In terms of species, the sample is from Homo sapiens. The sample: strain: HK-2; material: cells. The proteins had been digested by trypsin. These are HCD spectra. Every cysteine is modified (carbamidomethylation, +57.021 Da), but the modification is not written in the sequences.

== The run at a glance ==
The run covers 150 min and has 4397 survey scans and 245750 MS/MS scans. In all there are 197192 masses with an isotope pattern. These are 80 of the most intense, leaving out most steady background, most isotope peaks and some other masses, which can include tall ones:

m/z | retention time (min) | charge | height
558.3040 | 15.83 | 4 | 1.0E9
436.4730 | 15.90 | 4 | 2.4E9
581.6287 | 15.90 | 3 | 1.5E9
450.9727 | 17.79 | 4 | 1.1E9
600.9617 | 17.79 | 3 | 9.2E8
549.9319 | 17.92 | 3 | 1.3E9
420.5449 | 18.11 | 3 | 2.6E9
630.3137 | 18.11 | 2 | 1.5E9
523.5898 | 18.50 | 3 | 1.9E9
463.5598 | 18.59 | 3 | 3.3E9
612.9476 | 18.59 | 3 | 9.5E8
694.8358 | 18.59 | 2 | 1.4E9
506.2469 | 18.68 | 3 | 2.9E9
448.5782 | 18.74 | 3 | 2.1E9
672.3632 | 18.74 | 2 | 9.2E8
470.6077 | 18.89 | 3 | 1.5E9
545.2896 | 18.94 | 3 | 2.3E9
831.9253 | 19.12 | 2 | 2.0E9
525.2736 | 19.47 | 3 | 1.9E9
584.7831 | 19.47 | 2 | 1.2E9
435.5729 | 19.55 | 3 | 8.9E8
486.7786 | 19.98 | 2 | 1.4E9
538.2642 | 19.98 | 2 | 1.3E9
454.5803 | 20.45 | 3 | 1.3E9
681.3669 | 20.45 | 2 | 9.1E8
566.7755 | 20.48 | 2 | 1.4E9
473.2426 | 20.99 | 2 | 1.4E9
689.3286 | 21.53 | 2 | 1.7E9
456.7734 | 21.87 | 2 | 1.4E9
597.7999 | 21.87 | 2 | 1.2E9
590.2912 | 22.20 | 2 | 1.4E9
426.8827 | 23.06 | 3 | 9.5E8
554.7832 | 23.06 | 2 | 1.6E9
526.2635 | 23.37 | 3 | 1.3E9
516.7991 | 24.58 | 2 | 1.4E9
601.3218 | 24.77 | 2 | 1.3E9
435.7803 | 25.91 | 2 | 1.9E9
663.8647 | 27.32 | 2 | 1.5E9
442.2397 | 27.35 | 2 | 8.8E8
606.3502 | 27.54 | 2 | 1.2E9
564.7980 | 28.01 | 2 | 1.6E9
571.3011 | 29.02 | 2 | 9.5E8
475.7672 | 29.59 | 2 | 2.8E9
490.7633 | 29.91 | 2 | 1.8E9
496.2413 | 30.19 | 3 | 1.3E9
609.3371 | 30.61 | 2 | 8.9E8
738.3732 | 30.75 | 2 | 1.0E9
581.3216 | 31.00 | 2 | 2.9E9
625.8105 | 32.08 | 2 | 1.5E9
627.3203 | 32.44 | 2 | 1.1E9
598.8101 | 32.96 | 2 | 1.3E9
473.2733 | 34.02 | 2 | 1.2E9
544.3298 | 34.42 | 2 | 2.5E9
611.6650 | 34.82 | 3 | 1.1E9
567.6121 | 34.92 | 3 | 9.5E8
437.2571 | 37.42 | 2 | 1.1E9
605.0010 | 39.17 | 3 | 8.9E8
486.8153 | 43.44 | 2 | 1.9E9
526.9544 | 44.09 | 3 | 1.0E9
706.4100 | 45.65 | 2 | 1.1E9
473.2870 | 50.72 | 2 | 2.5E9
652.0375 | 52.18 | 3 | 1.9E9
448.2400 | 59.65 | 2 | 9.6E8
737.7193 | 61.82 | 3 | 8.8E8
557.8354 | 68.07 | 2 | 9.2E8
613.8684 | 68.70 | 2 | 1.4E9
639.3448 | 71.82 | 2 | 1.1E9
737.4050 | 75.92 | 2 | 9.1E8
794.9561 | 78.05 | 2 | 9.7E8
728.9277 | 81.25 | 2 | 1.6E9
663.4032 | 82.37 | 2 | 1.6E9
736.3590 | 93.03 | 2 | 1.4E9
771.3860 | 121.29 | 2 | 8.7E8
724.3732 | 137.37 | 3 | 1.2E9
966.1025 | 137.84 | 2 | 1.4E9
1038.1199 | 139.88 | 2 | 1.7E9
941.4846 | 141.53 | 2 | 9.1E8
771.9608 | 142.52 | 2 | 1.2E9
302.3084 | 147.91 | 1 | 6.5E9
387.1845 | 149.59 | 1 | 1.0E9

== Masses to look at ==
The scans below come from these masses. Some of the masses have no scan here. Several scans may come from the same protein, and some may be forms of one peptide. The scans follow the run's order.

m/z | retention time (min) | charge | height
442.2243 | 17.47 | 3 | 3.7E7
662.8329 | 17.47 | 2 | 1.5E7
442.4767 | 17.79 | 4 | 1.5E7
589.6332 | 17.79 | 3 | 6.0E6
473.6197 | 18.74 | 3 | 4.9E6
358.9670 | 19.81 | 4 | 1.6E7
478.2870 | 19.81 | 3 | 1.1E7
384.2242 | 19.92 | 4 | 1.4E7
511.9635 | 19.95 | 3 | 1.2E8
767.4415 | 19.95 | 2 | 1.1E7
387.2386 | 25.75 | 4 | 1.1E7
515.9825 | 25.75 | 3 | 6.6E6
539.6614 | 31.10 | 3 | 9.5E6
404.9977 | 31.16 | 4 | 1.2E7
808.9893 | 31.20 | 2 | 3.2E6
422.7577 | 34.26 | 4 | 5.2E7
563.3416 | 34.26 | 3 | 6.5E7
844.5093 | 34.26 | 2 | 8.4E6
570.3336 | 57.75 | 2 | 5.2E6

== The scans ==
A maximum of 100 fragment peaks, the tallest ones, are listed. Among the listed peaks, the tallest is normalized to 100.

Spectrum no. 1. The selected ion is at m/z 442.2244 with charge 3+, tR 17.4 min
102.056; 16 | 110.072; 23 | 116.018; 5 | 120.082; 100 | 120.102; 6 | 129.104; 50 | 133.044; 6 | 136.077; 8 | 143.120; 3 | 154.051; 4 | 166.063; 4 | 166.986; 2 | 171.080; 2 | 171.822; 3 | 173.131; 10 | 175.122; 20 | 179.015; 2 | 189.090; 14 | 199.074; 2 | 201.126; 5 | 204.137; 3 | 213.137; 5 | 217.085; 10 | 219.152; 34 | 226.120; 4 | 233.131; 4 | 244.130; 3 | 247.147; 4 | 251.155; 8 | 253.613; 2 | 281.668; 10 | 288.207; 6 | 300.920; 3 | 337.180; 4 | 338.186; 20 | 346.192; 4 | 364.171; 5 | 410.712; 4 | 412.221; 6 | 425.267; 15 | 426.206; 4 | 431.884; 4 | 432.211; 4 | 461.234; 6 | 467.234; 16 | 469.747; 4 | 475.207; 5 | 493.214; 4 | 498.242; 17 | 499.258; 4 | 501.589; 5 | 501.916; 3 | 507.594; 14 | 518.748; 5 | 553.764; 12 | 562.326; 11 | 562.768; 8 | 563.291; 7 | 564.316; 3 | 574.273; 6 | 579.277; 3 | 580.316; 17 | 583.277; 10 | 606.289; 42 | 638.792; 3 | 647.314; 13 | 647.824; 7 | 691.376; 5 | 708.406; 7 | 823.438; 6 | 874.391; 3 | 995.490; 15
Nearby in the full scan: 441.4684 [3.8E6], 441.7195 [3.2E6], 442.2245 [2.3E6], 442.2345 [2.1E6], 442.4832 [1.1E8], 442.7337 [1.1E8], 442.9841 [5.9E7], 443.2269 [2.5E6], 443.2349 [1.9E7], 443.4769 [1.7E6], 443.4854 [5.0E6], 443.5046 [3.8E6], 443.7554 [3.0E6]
Labelled peaks: immonium E 102.056, immonium Y 136.077, a2 173.131, y1 175.122, b2 201.126, y2 338.186, y5-NH3++ 346.192, b7-H2O++ 364.171, y6++ 412.221, y3 467.234, y8++ 498.242, y9-H2O++ 553.764, y9++ 562.768, y4-NH3 563.291, y4 580.316, y10++ 606.289, y5-NH3 691.376, y5 708.406, y6 823.438, y8 995.490
Rank 1: ISEGDDKIEYR
Confidence in the match: 99%

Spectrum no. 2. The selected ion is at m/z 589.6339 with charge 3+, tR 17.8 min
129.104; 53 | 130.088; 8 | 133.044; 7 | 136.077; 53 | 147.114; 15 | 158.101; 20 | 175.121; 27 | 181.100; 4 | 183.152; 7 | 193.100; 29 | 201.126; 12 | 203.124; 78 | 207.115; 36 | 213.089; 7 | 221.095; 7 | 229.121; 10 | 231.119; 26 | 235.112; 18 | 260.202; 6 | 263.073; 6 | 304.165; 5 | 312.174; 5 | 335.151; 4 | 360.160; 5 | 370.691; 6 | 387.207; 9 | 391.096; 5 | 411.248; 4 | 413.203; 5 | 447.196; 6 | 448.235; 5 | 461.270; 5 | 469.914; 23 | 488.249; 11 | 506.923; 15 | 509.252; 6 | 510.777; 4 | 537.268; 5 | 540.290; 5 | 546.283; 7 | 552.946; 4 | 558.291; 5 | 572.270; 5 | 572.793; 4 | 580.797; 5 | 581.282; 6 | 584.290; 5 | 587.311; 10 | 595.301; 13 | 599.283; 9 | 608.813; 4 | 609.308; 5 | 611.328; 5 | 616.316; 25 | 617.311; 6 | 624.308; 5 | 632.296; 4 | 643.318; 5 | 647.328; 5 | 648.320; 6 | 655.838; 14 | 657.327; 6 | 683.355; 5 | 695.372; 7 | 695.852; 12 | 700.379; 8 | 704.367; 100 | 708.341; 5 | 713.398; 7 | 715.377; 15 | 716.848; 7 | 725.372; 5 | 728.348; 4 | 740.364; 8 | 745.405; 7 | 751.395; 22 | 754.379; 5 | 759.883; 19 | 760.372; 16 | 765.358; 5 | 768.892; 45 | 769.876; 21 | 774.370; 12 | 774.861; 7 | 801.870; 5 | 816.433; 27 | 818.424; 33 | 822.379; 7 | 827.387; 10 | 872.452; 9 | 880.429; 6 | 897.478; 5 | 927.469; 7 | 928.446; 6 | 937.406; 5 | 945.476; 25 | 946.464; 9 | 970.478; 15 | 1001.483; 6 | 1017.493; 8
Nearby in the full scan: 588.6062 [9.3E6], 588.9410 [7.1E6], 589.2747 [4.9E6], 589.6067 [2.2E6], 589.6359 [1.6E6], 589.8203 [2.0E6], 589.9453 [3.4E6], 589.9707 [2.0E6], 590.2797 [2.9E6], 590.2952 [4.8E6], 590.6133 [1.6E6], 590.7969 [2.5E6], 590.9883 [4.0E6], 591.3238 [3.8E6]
Labelled peaks: immonium C(cam) 133.044, y1 175.121, a2 203.124, b2 231.119, internal GVF 304.165, y2 335.151, b3 360.160, y3 448.235, y8++ 509.252, y9++ 587.311, y4 595.301, y10-NH3++ 647.328, y10++ 655.838, internal PHRHE 657.327, y11-NH3++ 695.852, y11++ 704.367, b12-NH3++ 708.341, b12++ 716.848, y6 751.395, y12-H2O++ 759.883, y12-NH3++ 760.372, y12++ 768.892, y13++ 818.424, y7 880.429, y8 1017.493
Rank 1: MVEPHRHEGVFICR
Confidence in the match: 99%

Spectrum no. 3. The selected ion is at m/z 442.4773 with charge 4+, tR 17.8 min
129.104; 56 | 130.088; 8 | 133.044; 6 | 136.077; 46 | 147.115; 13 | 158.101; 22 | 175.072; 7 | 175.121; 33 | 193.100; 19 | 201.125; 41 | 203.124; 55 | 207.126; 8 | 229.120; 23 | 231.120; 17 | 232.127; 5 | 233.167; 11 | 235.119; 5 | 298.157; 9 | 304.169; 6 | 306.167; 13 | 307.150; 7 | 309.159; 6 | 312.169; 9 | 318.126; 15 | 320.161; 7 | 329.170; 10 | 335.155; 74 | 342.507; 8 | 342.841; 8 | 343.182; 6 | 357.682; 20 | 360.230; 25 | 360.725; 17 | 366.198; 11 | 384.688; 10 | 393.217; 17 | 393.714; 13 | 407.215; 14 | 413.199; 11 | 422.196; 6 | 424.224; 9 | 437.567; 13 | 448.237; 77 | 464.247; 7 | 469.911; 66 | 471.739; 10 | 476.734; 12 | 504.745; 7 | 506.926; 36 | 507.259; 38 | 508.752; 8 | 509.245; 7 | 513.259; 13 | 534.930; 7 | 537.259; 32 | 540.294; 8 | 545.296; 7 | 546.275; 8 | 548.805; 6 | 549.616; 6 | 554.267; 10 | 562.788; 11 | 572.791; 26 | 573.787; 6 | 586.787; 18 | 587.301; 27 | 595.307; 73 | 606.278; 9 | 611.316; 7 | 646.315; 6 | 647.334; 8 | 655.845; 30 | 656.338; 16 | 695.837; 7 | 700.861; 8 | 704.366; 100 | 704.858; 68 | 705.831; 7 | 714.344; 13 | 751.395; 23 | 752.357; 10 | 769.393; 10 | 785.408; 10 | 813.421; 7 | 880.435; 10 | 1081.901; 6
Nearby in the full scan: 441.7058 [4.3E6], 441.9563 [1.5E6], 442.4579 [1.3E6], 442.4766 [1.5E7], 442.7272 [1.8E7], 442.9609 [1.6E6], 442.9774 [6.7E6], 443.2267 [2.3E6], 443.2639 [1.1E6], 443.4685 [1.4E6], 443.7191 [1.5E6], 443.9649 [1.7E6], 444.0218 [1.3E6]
The same neutral mass as scan 2, in a different charge state and at about the same time. Recurring here: that scan's y3, y4, y6, y7, y8++, y9++, y10++ and y11++.
Labelled peaks: immonium C(cam) 133.044, y1 175.121, internal VE-CO 201.125, a2 203.124, internal PH-CO 207.126, internal VE 229.120, b2 231.120, internal PH 235.119, y4++ 298.157, internal GVF 304.169, y2-NH3 318.126, y2 335.155, internal VFI 360.230, y10+++ 437.567, y3 448.237, y11+++ 469.911, b8++ 508.752, y8++ 509.245, b9++ 537.259, b10++ 586.787, y9++ 587.301, y4 595.307, y10-NH3++ 647.334, y10++ 655.845, y11-NH3++ 695.837, y11++ 704.366, internal PHRHEG 714.344, y6 751.395, y7 880.435
Rank 1: MVEPHRHEGVFICR
Confidence in the match: 99%

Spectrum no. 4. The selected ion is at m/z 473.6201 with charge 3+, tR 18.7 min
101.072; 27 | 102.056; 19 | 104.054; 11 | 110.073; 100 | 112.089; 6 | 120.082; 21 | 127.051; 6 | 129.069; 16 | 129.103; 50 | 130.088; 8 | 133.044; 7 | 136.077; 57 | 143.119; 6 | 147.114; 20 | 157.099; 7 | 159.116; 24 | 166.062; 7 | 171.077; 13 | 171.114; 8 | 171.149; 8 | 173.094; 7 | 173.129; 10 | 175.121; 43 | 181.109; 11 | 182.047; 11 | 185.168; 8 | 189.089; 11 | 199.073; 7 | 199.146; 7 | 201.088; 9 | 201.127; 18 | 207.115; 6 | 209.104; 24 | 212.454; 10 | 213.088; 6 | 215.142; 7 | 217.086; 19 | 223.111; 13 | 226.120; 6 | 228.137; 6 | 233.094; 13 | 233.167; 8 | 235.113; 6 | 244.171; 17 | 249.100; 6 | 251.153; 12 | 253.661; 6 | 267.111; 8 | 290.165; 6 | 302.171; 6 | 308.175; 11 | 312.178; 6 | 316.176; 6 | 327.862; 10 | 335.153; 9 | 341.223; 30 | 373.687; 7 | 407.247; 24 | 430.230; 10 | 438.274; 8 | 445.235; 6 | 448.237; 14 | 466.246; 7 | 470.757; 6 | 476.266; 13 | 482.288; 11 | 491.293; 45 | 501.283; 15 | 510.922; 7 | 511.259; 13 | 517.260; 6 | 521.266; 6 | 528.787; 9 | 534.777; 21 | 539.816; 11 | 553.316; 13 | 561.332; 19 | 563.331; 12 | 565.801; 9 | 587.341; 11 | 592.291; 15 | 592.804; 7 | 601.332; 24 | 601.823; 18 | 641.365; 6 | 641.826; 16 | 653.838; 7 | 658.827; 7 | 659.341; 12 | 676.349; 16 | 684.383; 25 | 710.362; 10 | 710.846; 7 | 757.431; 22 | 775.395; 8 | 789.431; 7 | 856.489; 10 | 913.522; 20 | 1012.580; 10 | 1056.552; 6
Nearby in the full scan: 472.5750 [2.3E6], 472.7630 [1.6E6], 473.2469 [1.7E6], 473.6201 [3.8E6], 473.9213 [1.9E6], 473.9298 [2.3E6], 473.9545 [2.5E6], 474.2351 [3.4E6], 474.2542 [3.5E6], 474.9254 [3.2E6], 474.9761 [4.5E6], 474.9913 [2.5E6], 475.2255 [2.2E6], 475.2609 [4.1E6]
Labelled peaks: immonium H 110.073, immonium R-NH3 112.089, y1-H2O 129.103, y1-NH3 130.088, immonium Y 136.077, y1 147.114, y3++ 171.114, a2 181.109, b2 209.104, y2 244.171, b5++ 253.661, b3-H2O 290.165, b3 308.175, y3 341.223, b4 407.247, y4 438.274, internal GVYR 476.266, b9-H2O++ 482.288, b9++ 491.293, b10++ 539.816, b6 563.331, y6 757.431, y7 856.489, y8 913.522, y9 1012.580
Rank 1: HAVVVGVYRPPPK
Confidence in the match: 99%

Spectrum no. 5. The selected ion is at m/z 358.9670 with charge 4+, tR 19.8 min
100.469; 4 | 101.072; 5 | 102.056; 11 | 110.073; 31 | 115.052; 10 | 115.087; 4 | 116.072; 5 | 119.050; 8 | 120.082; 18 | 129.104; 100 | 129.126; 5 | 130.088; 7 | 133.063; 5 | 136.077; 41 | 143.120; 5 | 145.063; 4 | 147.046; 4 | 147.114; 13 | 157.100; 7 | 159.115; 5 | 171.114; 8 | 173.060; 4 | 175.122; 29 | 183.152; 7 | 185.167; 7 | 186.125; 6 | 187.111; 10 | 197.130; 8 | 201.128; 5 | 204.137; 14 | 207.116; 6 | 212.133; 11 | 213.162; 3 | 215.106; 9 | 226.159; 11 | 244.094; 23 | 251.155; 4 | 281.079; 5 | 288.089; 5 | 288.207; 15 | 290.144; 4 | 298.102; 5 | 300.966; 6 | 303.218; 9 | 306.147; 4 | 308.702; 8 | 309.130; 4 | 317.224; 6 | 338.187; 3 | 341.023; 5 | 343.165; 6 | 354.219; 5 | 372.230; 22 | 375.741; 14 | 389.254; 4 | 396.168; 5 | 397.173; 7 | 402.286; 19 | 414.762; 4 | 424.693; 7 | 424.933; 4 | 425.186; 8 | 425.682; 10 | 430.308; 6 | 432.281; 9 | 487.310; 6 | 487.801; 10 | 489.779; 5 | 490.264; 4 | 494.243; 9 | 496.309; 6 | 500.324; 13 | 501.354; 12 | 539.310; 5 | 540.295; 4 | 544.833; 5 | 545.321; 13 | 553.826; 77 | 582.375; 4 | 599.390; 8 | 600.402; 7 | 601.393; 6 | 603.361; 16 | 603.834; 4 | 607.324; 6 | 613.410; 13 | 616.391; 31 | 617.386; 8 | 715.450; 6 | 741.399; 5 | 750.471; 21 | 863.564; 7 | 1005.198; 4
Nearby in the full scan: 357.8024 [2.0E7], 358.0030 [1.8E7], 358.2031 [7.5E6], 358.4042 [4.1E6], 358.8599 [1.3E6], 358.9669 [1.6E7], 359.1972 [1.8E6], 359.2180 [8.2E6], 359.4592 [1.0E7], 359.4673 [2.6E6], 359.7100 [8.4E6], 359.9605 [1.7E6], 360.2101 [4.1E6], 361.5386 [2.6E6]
Labelled peaks: immonium Q 101.072, immonium H 110.073, y1-H2O 129.104, y1-NH3 130.088, a2 143.120, y1 147.114, b2 171.114, y2-NH3 201.128, internal VDQ 343.165, y4-H2O 354.219, y4 372.230, y7++ 375.741, y8++ 432.281, y9-NH3++ 487.801, internal DQIH 494.243, y9++ 496.309, y5 500.324, y10++ 553.826, y11++ 603.361, y6 613.410, y7 750.471
Rank 1: LGGVDQIHIKPGAK
Confidence in the match: 98%

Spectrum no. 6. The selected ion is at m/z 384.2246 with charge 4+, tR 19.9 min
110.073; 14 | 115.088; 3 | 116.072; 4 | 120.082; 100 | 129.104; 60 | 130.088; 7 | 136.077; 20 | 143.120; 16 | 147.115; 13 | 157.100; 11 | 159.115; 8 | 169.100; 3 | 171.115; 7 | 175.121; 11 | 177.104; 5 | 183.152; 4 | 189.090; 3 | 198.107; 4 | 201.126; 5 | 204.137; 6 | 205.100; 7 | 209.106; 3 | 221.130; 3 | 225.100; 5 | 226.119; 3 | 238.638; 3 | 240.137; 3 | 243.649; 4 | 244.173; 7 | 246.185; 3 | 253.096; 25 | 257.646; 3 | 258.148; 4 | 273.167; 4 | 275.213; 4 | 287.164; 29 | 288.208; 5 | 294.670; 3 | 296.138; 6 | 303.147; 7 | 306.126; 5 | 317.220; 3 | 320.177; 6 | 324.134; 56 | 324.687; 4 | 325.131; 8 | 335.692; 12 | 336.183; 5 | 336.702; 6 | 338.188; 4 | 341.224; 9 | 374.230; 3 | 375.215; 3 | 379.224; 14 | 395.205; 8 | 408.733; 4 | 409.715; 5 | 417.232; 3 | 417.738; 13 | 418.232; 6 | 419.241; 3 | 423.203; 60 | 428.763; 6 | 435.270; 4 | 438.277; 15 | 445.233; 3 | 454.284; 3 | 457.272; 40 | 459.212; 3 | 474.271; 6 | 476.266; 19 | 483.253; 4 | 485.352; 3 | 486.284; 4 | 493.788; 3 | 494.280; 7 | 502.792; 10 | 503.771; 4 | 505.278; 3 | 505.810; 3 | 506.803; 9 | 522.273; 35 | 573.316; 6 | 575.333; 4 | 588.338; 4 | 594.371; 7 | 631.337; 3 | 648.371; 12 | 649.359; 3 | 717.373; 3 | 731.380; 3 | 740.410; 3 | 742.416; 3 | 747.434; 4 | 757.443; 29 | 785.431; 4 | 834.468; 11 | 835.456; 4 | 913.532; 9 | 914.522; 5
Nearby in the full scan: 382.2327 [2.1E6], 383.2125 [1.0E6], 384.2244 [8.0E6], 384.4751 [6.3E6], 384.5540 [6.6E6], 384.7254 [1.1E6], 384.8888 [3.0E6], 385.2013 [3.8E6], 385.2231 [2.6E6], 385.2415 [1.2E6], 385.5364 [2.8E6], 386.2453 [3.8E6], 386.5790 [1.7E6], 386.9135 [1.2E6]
Against scan 4, the neutral mass is about 115.03 Da heavier. The peaks in common include scan 4's y1, y2, y3, y3++, y4, y6 and y8. Shifted by that mass: scan 4's b2 to 324.134 (b3 here), b3 to 423.203 (b4 here), b4 to 522.273 (b5 here).
Labelled peaks: immonium H 110.073, y1-H2O 129.104, y1-NH3 130.088, immonium Y 136.077, y1 147.115, y3++ 171.115, a2 225.100, y2 244.173, b2 253.096, a3 296.138, b3-H2O 306.126, b3 324.134, y3 341.224, y6++ 379.224, a4 395.205, internal YRP 417.232, b4 423.203, y7++ 428.763, y4 438.277, y8++ 457.272, internal GVYR 476.266, a5 494.280, y9++ 506.803, b5 522.273, y5 594.371, y6-NH3 740.410, y6 757.443, y8 913.532
Rank 1: DHAVVVGVYRPPPK
Confidence in the match: 99%

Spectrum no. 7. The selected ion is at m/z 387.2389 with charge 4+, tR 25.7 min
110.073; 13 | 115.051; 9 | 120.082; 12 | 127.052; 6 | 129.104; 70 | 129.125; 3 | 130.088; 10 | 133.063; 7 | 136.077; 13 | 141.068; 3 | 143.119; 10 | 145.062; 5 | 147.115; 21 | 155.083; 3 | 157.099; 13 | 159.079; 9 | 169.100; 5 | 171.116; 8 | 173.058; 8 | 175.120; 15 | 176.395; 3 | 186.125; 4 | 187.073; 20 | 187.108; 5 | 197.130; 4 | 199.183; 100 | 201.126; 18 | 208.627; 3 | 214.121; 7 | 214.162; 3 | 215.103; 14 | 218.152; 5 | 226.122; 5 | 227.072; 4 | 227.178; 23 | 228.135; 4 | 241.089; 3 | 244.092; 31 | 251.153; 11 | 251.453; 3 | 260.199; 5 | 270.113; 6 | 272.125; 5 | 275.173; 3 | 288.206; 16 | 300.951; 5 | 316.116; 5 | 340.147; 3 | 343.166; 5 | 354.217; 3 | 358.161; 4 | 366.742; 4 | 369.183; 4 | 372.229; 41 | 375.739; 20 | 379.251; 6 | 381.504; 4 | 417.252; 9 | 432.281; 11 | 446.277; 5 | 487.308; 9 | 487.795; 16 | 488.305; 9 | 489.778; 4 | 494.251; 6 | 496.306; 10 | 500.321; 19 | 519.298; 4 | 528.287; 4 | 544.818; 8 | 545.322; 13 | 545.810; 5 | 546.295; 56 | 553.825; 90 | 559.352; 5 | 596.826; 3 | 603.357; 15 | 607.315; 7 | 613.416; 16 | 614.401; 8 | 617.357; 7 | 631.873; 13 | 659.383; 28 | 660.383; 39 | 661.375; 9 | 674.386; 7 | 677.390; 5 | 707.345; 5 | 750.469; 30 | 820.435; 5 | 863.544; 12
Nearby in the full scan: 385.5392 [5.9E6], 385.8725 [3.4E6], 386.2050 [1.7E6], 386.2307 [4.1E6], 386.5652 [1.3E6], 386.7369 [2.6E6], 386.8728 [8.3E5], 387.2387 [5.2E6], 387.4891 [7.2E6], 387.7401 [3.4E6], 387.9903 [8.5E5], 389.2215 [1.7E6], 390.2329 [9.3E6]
Against scan 5, the neutral mass is about 113.09 Da heavier. Shared peaks include that scan's y5, y6, y7, y7++, y8++, y9++, y10++ and y11++.
Labelled peaks: immonium H 110.073, internal GG 115.051, y1-H2O 129.104, y1-NH3 130.088, internal LG-CO 143.119, y1 147.115, internal PG 155.083, internal GV 157.099, internal LG 171.116, internal VD-CO 187.108, a2 199.183, y2-NH3 201.126, internal GGV 214.121, internal VD 215.103, y2 218.152, internal PGA 226.122, b2 227.178, internal LGG 228.135, internal IH 251.153, internal GVD 272.125, y3 275.173, internal VDQ 343.166, y4-H2O 354.217, y4 372.229, y7++ 375.739, internal HIK 379.251, y8++ 432.281, y9-NH3++ 487.795, y9++ 496.306, y5 500.321, y10-H2O++ 544.818, y10-NH3++ 545.322, y10++ 553.825, y11++ 603.357, y6 613.416, y12++ 631.873, y13++ 660.383, y7 750.469, y8 863.544
Rank 1: ILGGVDQIHIKPGAK
Confidence in the match: 99%

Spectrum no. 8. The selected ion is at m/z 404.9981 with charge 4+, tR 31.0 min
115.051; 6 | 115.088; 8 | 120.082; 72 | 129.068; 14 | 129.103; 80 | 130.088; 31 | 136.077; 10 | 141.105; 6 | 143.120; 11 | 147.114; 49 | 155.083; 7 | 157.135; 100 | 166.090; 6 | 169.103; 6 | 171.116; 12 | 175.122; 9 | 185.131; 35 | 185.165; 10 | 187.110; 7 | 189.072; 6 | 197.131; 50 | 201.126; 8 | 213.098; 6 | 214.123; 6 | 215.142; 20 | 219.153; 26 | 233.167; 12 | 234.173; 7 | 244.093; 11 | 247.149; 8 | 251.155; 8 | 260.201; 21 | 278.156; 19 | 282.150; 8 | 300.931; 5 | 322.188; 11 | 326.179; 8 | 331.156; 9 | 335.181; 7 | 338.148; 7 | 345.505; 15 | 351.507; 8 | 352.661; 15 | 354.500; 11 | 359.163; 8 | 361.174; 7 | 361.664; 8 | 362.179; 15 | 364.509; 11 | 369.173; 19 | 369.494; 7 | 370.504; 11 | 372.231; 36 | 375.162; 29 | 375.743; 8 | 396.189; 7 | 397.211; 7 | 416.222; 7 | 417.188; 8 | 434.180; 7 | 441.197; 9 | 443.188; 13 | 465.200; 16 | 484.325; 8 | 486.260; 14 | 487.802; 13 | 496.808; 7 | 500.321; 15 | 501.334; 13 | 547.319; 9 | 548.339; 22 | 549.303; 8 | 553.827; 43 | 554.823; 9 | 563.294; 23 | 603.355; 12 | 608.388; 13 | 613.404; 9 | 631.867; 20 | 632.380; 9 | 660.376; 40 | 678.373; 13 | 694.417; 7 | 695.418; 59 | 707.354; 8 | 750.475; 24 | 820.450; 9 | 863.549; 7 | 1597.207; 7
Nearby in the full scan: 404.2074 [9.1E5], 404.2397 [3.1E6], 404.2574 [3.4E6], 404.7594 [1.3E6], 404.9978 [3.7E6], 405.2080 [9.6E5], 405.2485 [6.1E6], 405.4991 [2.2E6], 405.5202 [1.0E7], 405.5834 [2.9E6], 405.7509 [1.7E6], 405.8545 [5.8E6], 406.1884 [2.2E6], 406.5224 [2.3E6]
Compared with scan 7, the neutral mass is about 71.04 Da heavier. The peaks in common include that scan's y5, y6, y7, y8, y10++, y11++, y12++ and y13++.
Labelled peaks: y1-H2O 129.103, y1-NH3 130.088, y1 147.114, a2 157.135, b2 185.131, y2-NH3 201.126, y4 372.231, y9-NH3++ 487.802, y5 500.321, y10++ 553.827, y11++ 603.355, y6 613.404, y12++ 631.867, y13++ 660.376, y7 750.475, y8 863.549
Rank 1: AILGGVDQIHIKPGAK
Confidence in the match: 99%

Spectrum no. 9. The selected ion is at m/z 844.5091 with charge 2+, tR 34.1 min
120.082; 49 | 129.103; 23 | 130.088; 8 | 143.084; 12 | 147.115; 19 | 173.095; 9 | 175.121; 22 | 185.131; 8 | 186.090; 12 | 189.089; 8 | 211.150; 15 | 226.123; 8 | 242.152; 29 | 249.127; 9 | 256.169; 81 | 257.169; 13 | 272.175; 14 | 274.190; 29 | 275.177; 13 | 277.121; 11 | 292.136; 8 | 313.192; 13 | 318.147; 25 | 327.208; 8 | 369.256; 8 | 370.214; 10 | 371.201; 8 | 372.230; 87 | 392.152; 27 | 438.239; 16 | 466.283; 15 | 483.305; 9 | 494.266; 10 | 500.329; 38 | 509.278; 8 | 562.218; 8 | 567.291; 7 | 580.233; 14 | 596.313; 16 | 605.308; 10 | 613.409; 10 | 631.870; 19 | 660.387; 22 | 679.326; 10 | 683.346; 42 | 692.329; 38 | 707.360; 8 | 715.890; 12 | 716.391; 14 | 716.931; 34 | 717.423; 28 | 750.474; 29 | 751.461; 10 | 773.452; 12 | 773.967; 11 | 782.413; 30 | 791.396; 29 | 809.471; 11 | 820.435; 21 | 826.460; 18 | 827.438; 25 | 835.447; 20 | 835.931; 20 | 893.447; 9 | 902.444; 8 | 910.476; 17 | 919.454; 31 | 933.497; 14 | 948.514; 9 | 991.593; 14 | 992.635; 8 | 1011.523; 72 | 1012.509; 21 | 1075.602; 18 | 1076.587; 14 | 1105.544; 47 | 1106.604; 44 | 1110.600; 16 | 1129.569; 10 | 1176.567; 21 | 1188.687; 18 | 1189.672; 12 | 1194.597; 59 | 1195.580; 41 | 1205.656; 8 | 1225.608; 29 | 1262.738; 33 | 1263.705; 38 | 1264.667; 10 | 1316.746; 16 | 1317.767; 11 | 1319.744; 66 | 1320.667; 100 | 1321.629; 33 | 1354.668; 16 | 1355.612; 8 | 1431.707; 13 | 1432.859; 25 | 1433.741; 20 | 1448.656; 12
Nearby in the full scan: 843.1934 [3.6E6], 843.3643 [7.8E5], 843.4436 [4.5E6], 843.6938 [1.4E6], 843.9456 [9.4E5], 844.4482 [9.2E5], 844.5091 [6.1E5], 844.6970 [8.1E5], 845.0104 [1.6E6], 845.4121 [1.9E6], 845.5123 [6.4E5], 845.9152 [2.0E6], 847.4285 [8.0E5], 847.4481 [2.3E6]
Relative to scan 8, this peptide measures about 71.04 Da heavier. Recurring here: that scan's y1, y4, y5, y6, y7, y12++ and y13++. Moved by the same mass: that scan's b2 to 256.169 (b3 here).
Labelled peaks: y1-H2O 129.103, y1-NH3 130.088, b2 143.084, y1 147.115, internal PGA 226.123, b3 256.169, y3 275.177, internal LGGV 327.208, b4 369.256, y4 372.230, b6 483.305, y5 500.329, y6 613.409, y12++ 631.870, y13++ 660.387, y14++ 716.931, y7 750.474, y15++ 773.452, b11 1075.602, b12 1188.687, y12 1262.738, y13 1319.744, y14 1432.859
Rank 1: AAILGGVDQIHIKPGAK
Confidence in the match: 99%

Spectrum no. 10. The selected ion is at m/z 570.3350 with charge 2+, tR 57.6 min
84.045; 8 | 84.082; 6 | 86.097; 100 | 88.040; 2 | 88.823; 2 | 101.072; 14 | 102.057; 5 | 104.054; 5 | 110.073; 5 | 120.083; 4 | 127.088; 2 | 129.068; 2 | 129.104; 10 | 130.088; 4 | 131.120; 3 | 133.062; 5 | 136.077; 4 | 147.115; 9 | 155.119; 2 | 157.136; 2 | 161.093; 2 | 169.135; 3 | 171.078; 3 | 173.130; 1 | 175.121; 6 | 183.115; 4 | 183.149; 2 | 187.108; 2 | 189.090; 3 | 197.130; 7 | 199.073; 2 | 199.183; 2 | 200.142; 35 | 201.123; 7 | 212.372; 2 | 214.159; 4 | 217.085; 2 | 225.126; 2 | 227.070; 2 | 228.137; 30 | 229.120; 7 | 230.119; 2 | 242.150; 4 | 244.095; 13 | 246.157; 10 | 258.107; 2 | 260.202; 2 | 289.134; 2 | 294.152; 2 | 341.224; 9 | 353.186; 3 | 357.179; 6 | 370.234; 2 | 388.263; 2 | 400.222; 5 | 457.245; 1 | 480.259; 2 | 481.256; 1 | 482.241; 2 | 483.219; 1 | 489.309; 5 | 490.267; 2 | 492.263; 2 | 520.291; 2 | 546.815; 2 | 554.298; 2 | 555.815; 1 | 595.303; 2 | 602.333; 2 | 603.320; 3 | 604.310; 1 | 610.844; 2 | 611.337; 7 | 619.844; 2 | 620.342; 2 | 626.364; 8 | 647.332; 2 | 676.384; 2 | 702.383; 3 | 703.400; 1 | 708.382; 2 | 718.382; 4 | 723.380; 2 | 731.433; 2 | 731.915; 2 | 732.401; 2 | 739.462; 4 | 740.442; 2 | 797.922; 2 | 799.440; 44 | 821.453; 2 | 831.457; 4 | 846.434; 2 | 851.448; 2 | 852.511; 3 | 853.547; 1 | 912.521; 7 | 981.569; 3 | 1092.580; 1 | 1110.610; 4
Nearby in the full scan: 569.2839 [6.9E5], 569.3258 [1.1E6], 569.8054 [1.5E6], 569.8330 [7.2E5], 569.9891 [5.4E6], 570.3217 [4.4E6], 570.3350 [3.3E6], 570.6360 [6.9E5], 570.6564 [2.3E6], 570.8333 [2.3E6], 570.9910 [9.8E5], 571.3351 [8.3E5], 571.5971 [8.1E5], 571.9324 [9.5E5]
Labelled peaks: immonium E-H2O 84.045, immonium L/I 86.097, immonium D 88.040, immonium E 102.057, internal PV-CO 169.135, y1 175.121, internal PV 197.130, a2 200.142, b2 228.137, y2 246.157, b3 341.224, y7++ 400.222, y5 603.320, y6 702.383, y7 799.440, y8 912.521
Rank 1: NIIPVIEDAR
Confidence in the match: 90%
Alternative assignments: NIIPVLEDAR (confidence 10%)
These differ only by I and L, which have the same mass.

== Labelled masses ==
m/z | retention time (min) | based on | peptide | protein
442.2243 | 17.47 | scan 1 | ISEGDDKIEYR | FBL
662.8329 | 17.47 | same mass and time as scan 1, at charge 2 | ISEGDDKIEYR | FBL
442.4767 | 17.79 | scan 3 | MVEPHRHEGVFICR | FBL
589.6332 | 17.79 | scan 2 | MVEPHRHEGVFICR | FBL
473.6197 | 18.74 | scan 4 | HAVVVGVYRPPPK | FBL
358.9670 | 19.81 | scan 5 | LGGVDQIHIKPGAK | FBL
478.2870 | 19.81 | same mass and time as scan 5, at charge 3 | LGGVDQIHIKPGAK | FBL
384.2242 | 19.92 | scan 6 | DHAVVVGVYRPPPK | FBL
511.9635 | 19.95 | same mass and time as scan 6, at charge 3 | DHAVVVGVYRPPPK | FBL
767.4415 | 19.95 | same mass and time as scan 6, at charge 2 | DHAVVVGVYRPPPK | FBL
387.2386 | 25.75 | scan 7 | ILGGVDQIHIKPGAK | FBL
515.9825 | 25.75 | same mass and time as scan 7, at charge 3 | ILGGVDQIHIKPGAK | FBL
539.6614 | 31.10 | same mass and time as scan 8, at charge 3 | AILGGVDQIHIKPGAK | FBL
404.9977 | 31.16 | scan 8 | AILGGVDQIHIKPGAK | FBL
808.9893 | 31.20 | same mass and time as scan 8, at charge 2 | AILGGVDQIHIKPGAK | FBL
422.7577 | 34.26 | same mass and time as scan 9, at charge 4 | AAILGGVDQIHIKPGAK | FBL
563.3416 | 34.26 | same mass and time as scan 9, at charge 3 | AAILGGVDQIHIKPGAK | FBL
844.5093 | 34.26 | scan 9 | AAILGGVDQIHIKPGAK | FBL
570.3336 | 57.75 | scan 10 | NIIPVIEDAR | FBL (or a close relative)

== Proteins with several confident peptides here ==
- Scans 1, 2, 3, 4, 5, 6, 7, 8, 9 and 10: 9 peptides of rRNA 2'-O-methyltransferase fibrillarin (FBL, P22087). These scans cover residues 87-100, 125-135, 146-162, 209-218 and 305-318 of its 321 residues. 1 of the peptides could also come from a close relative.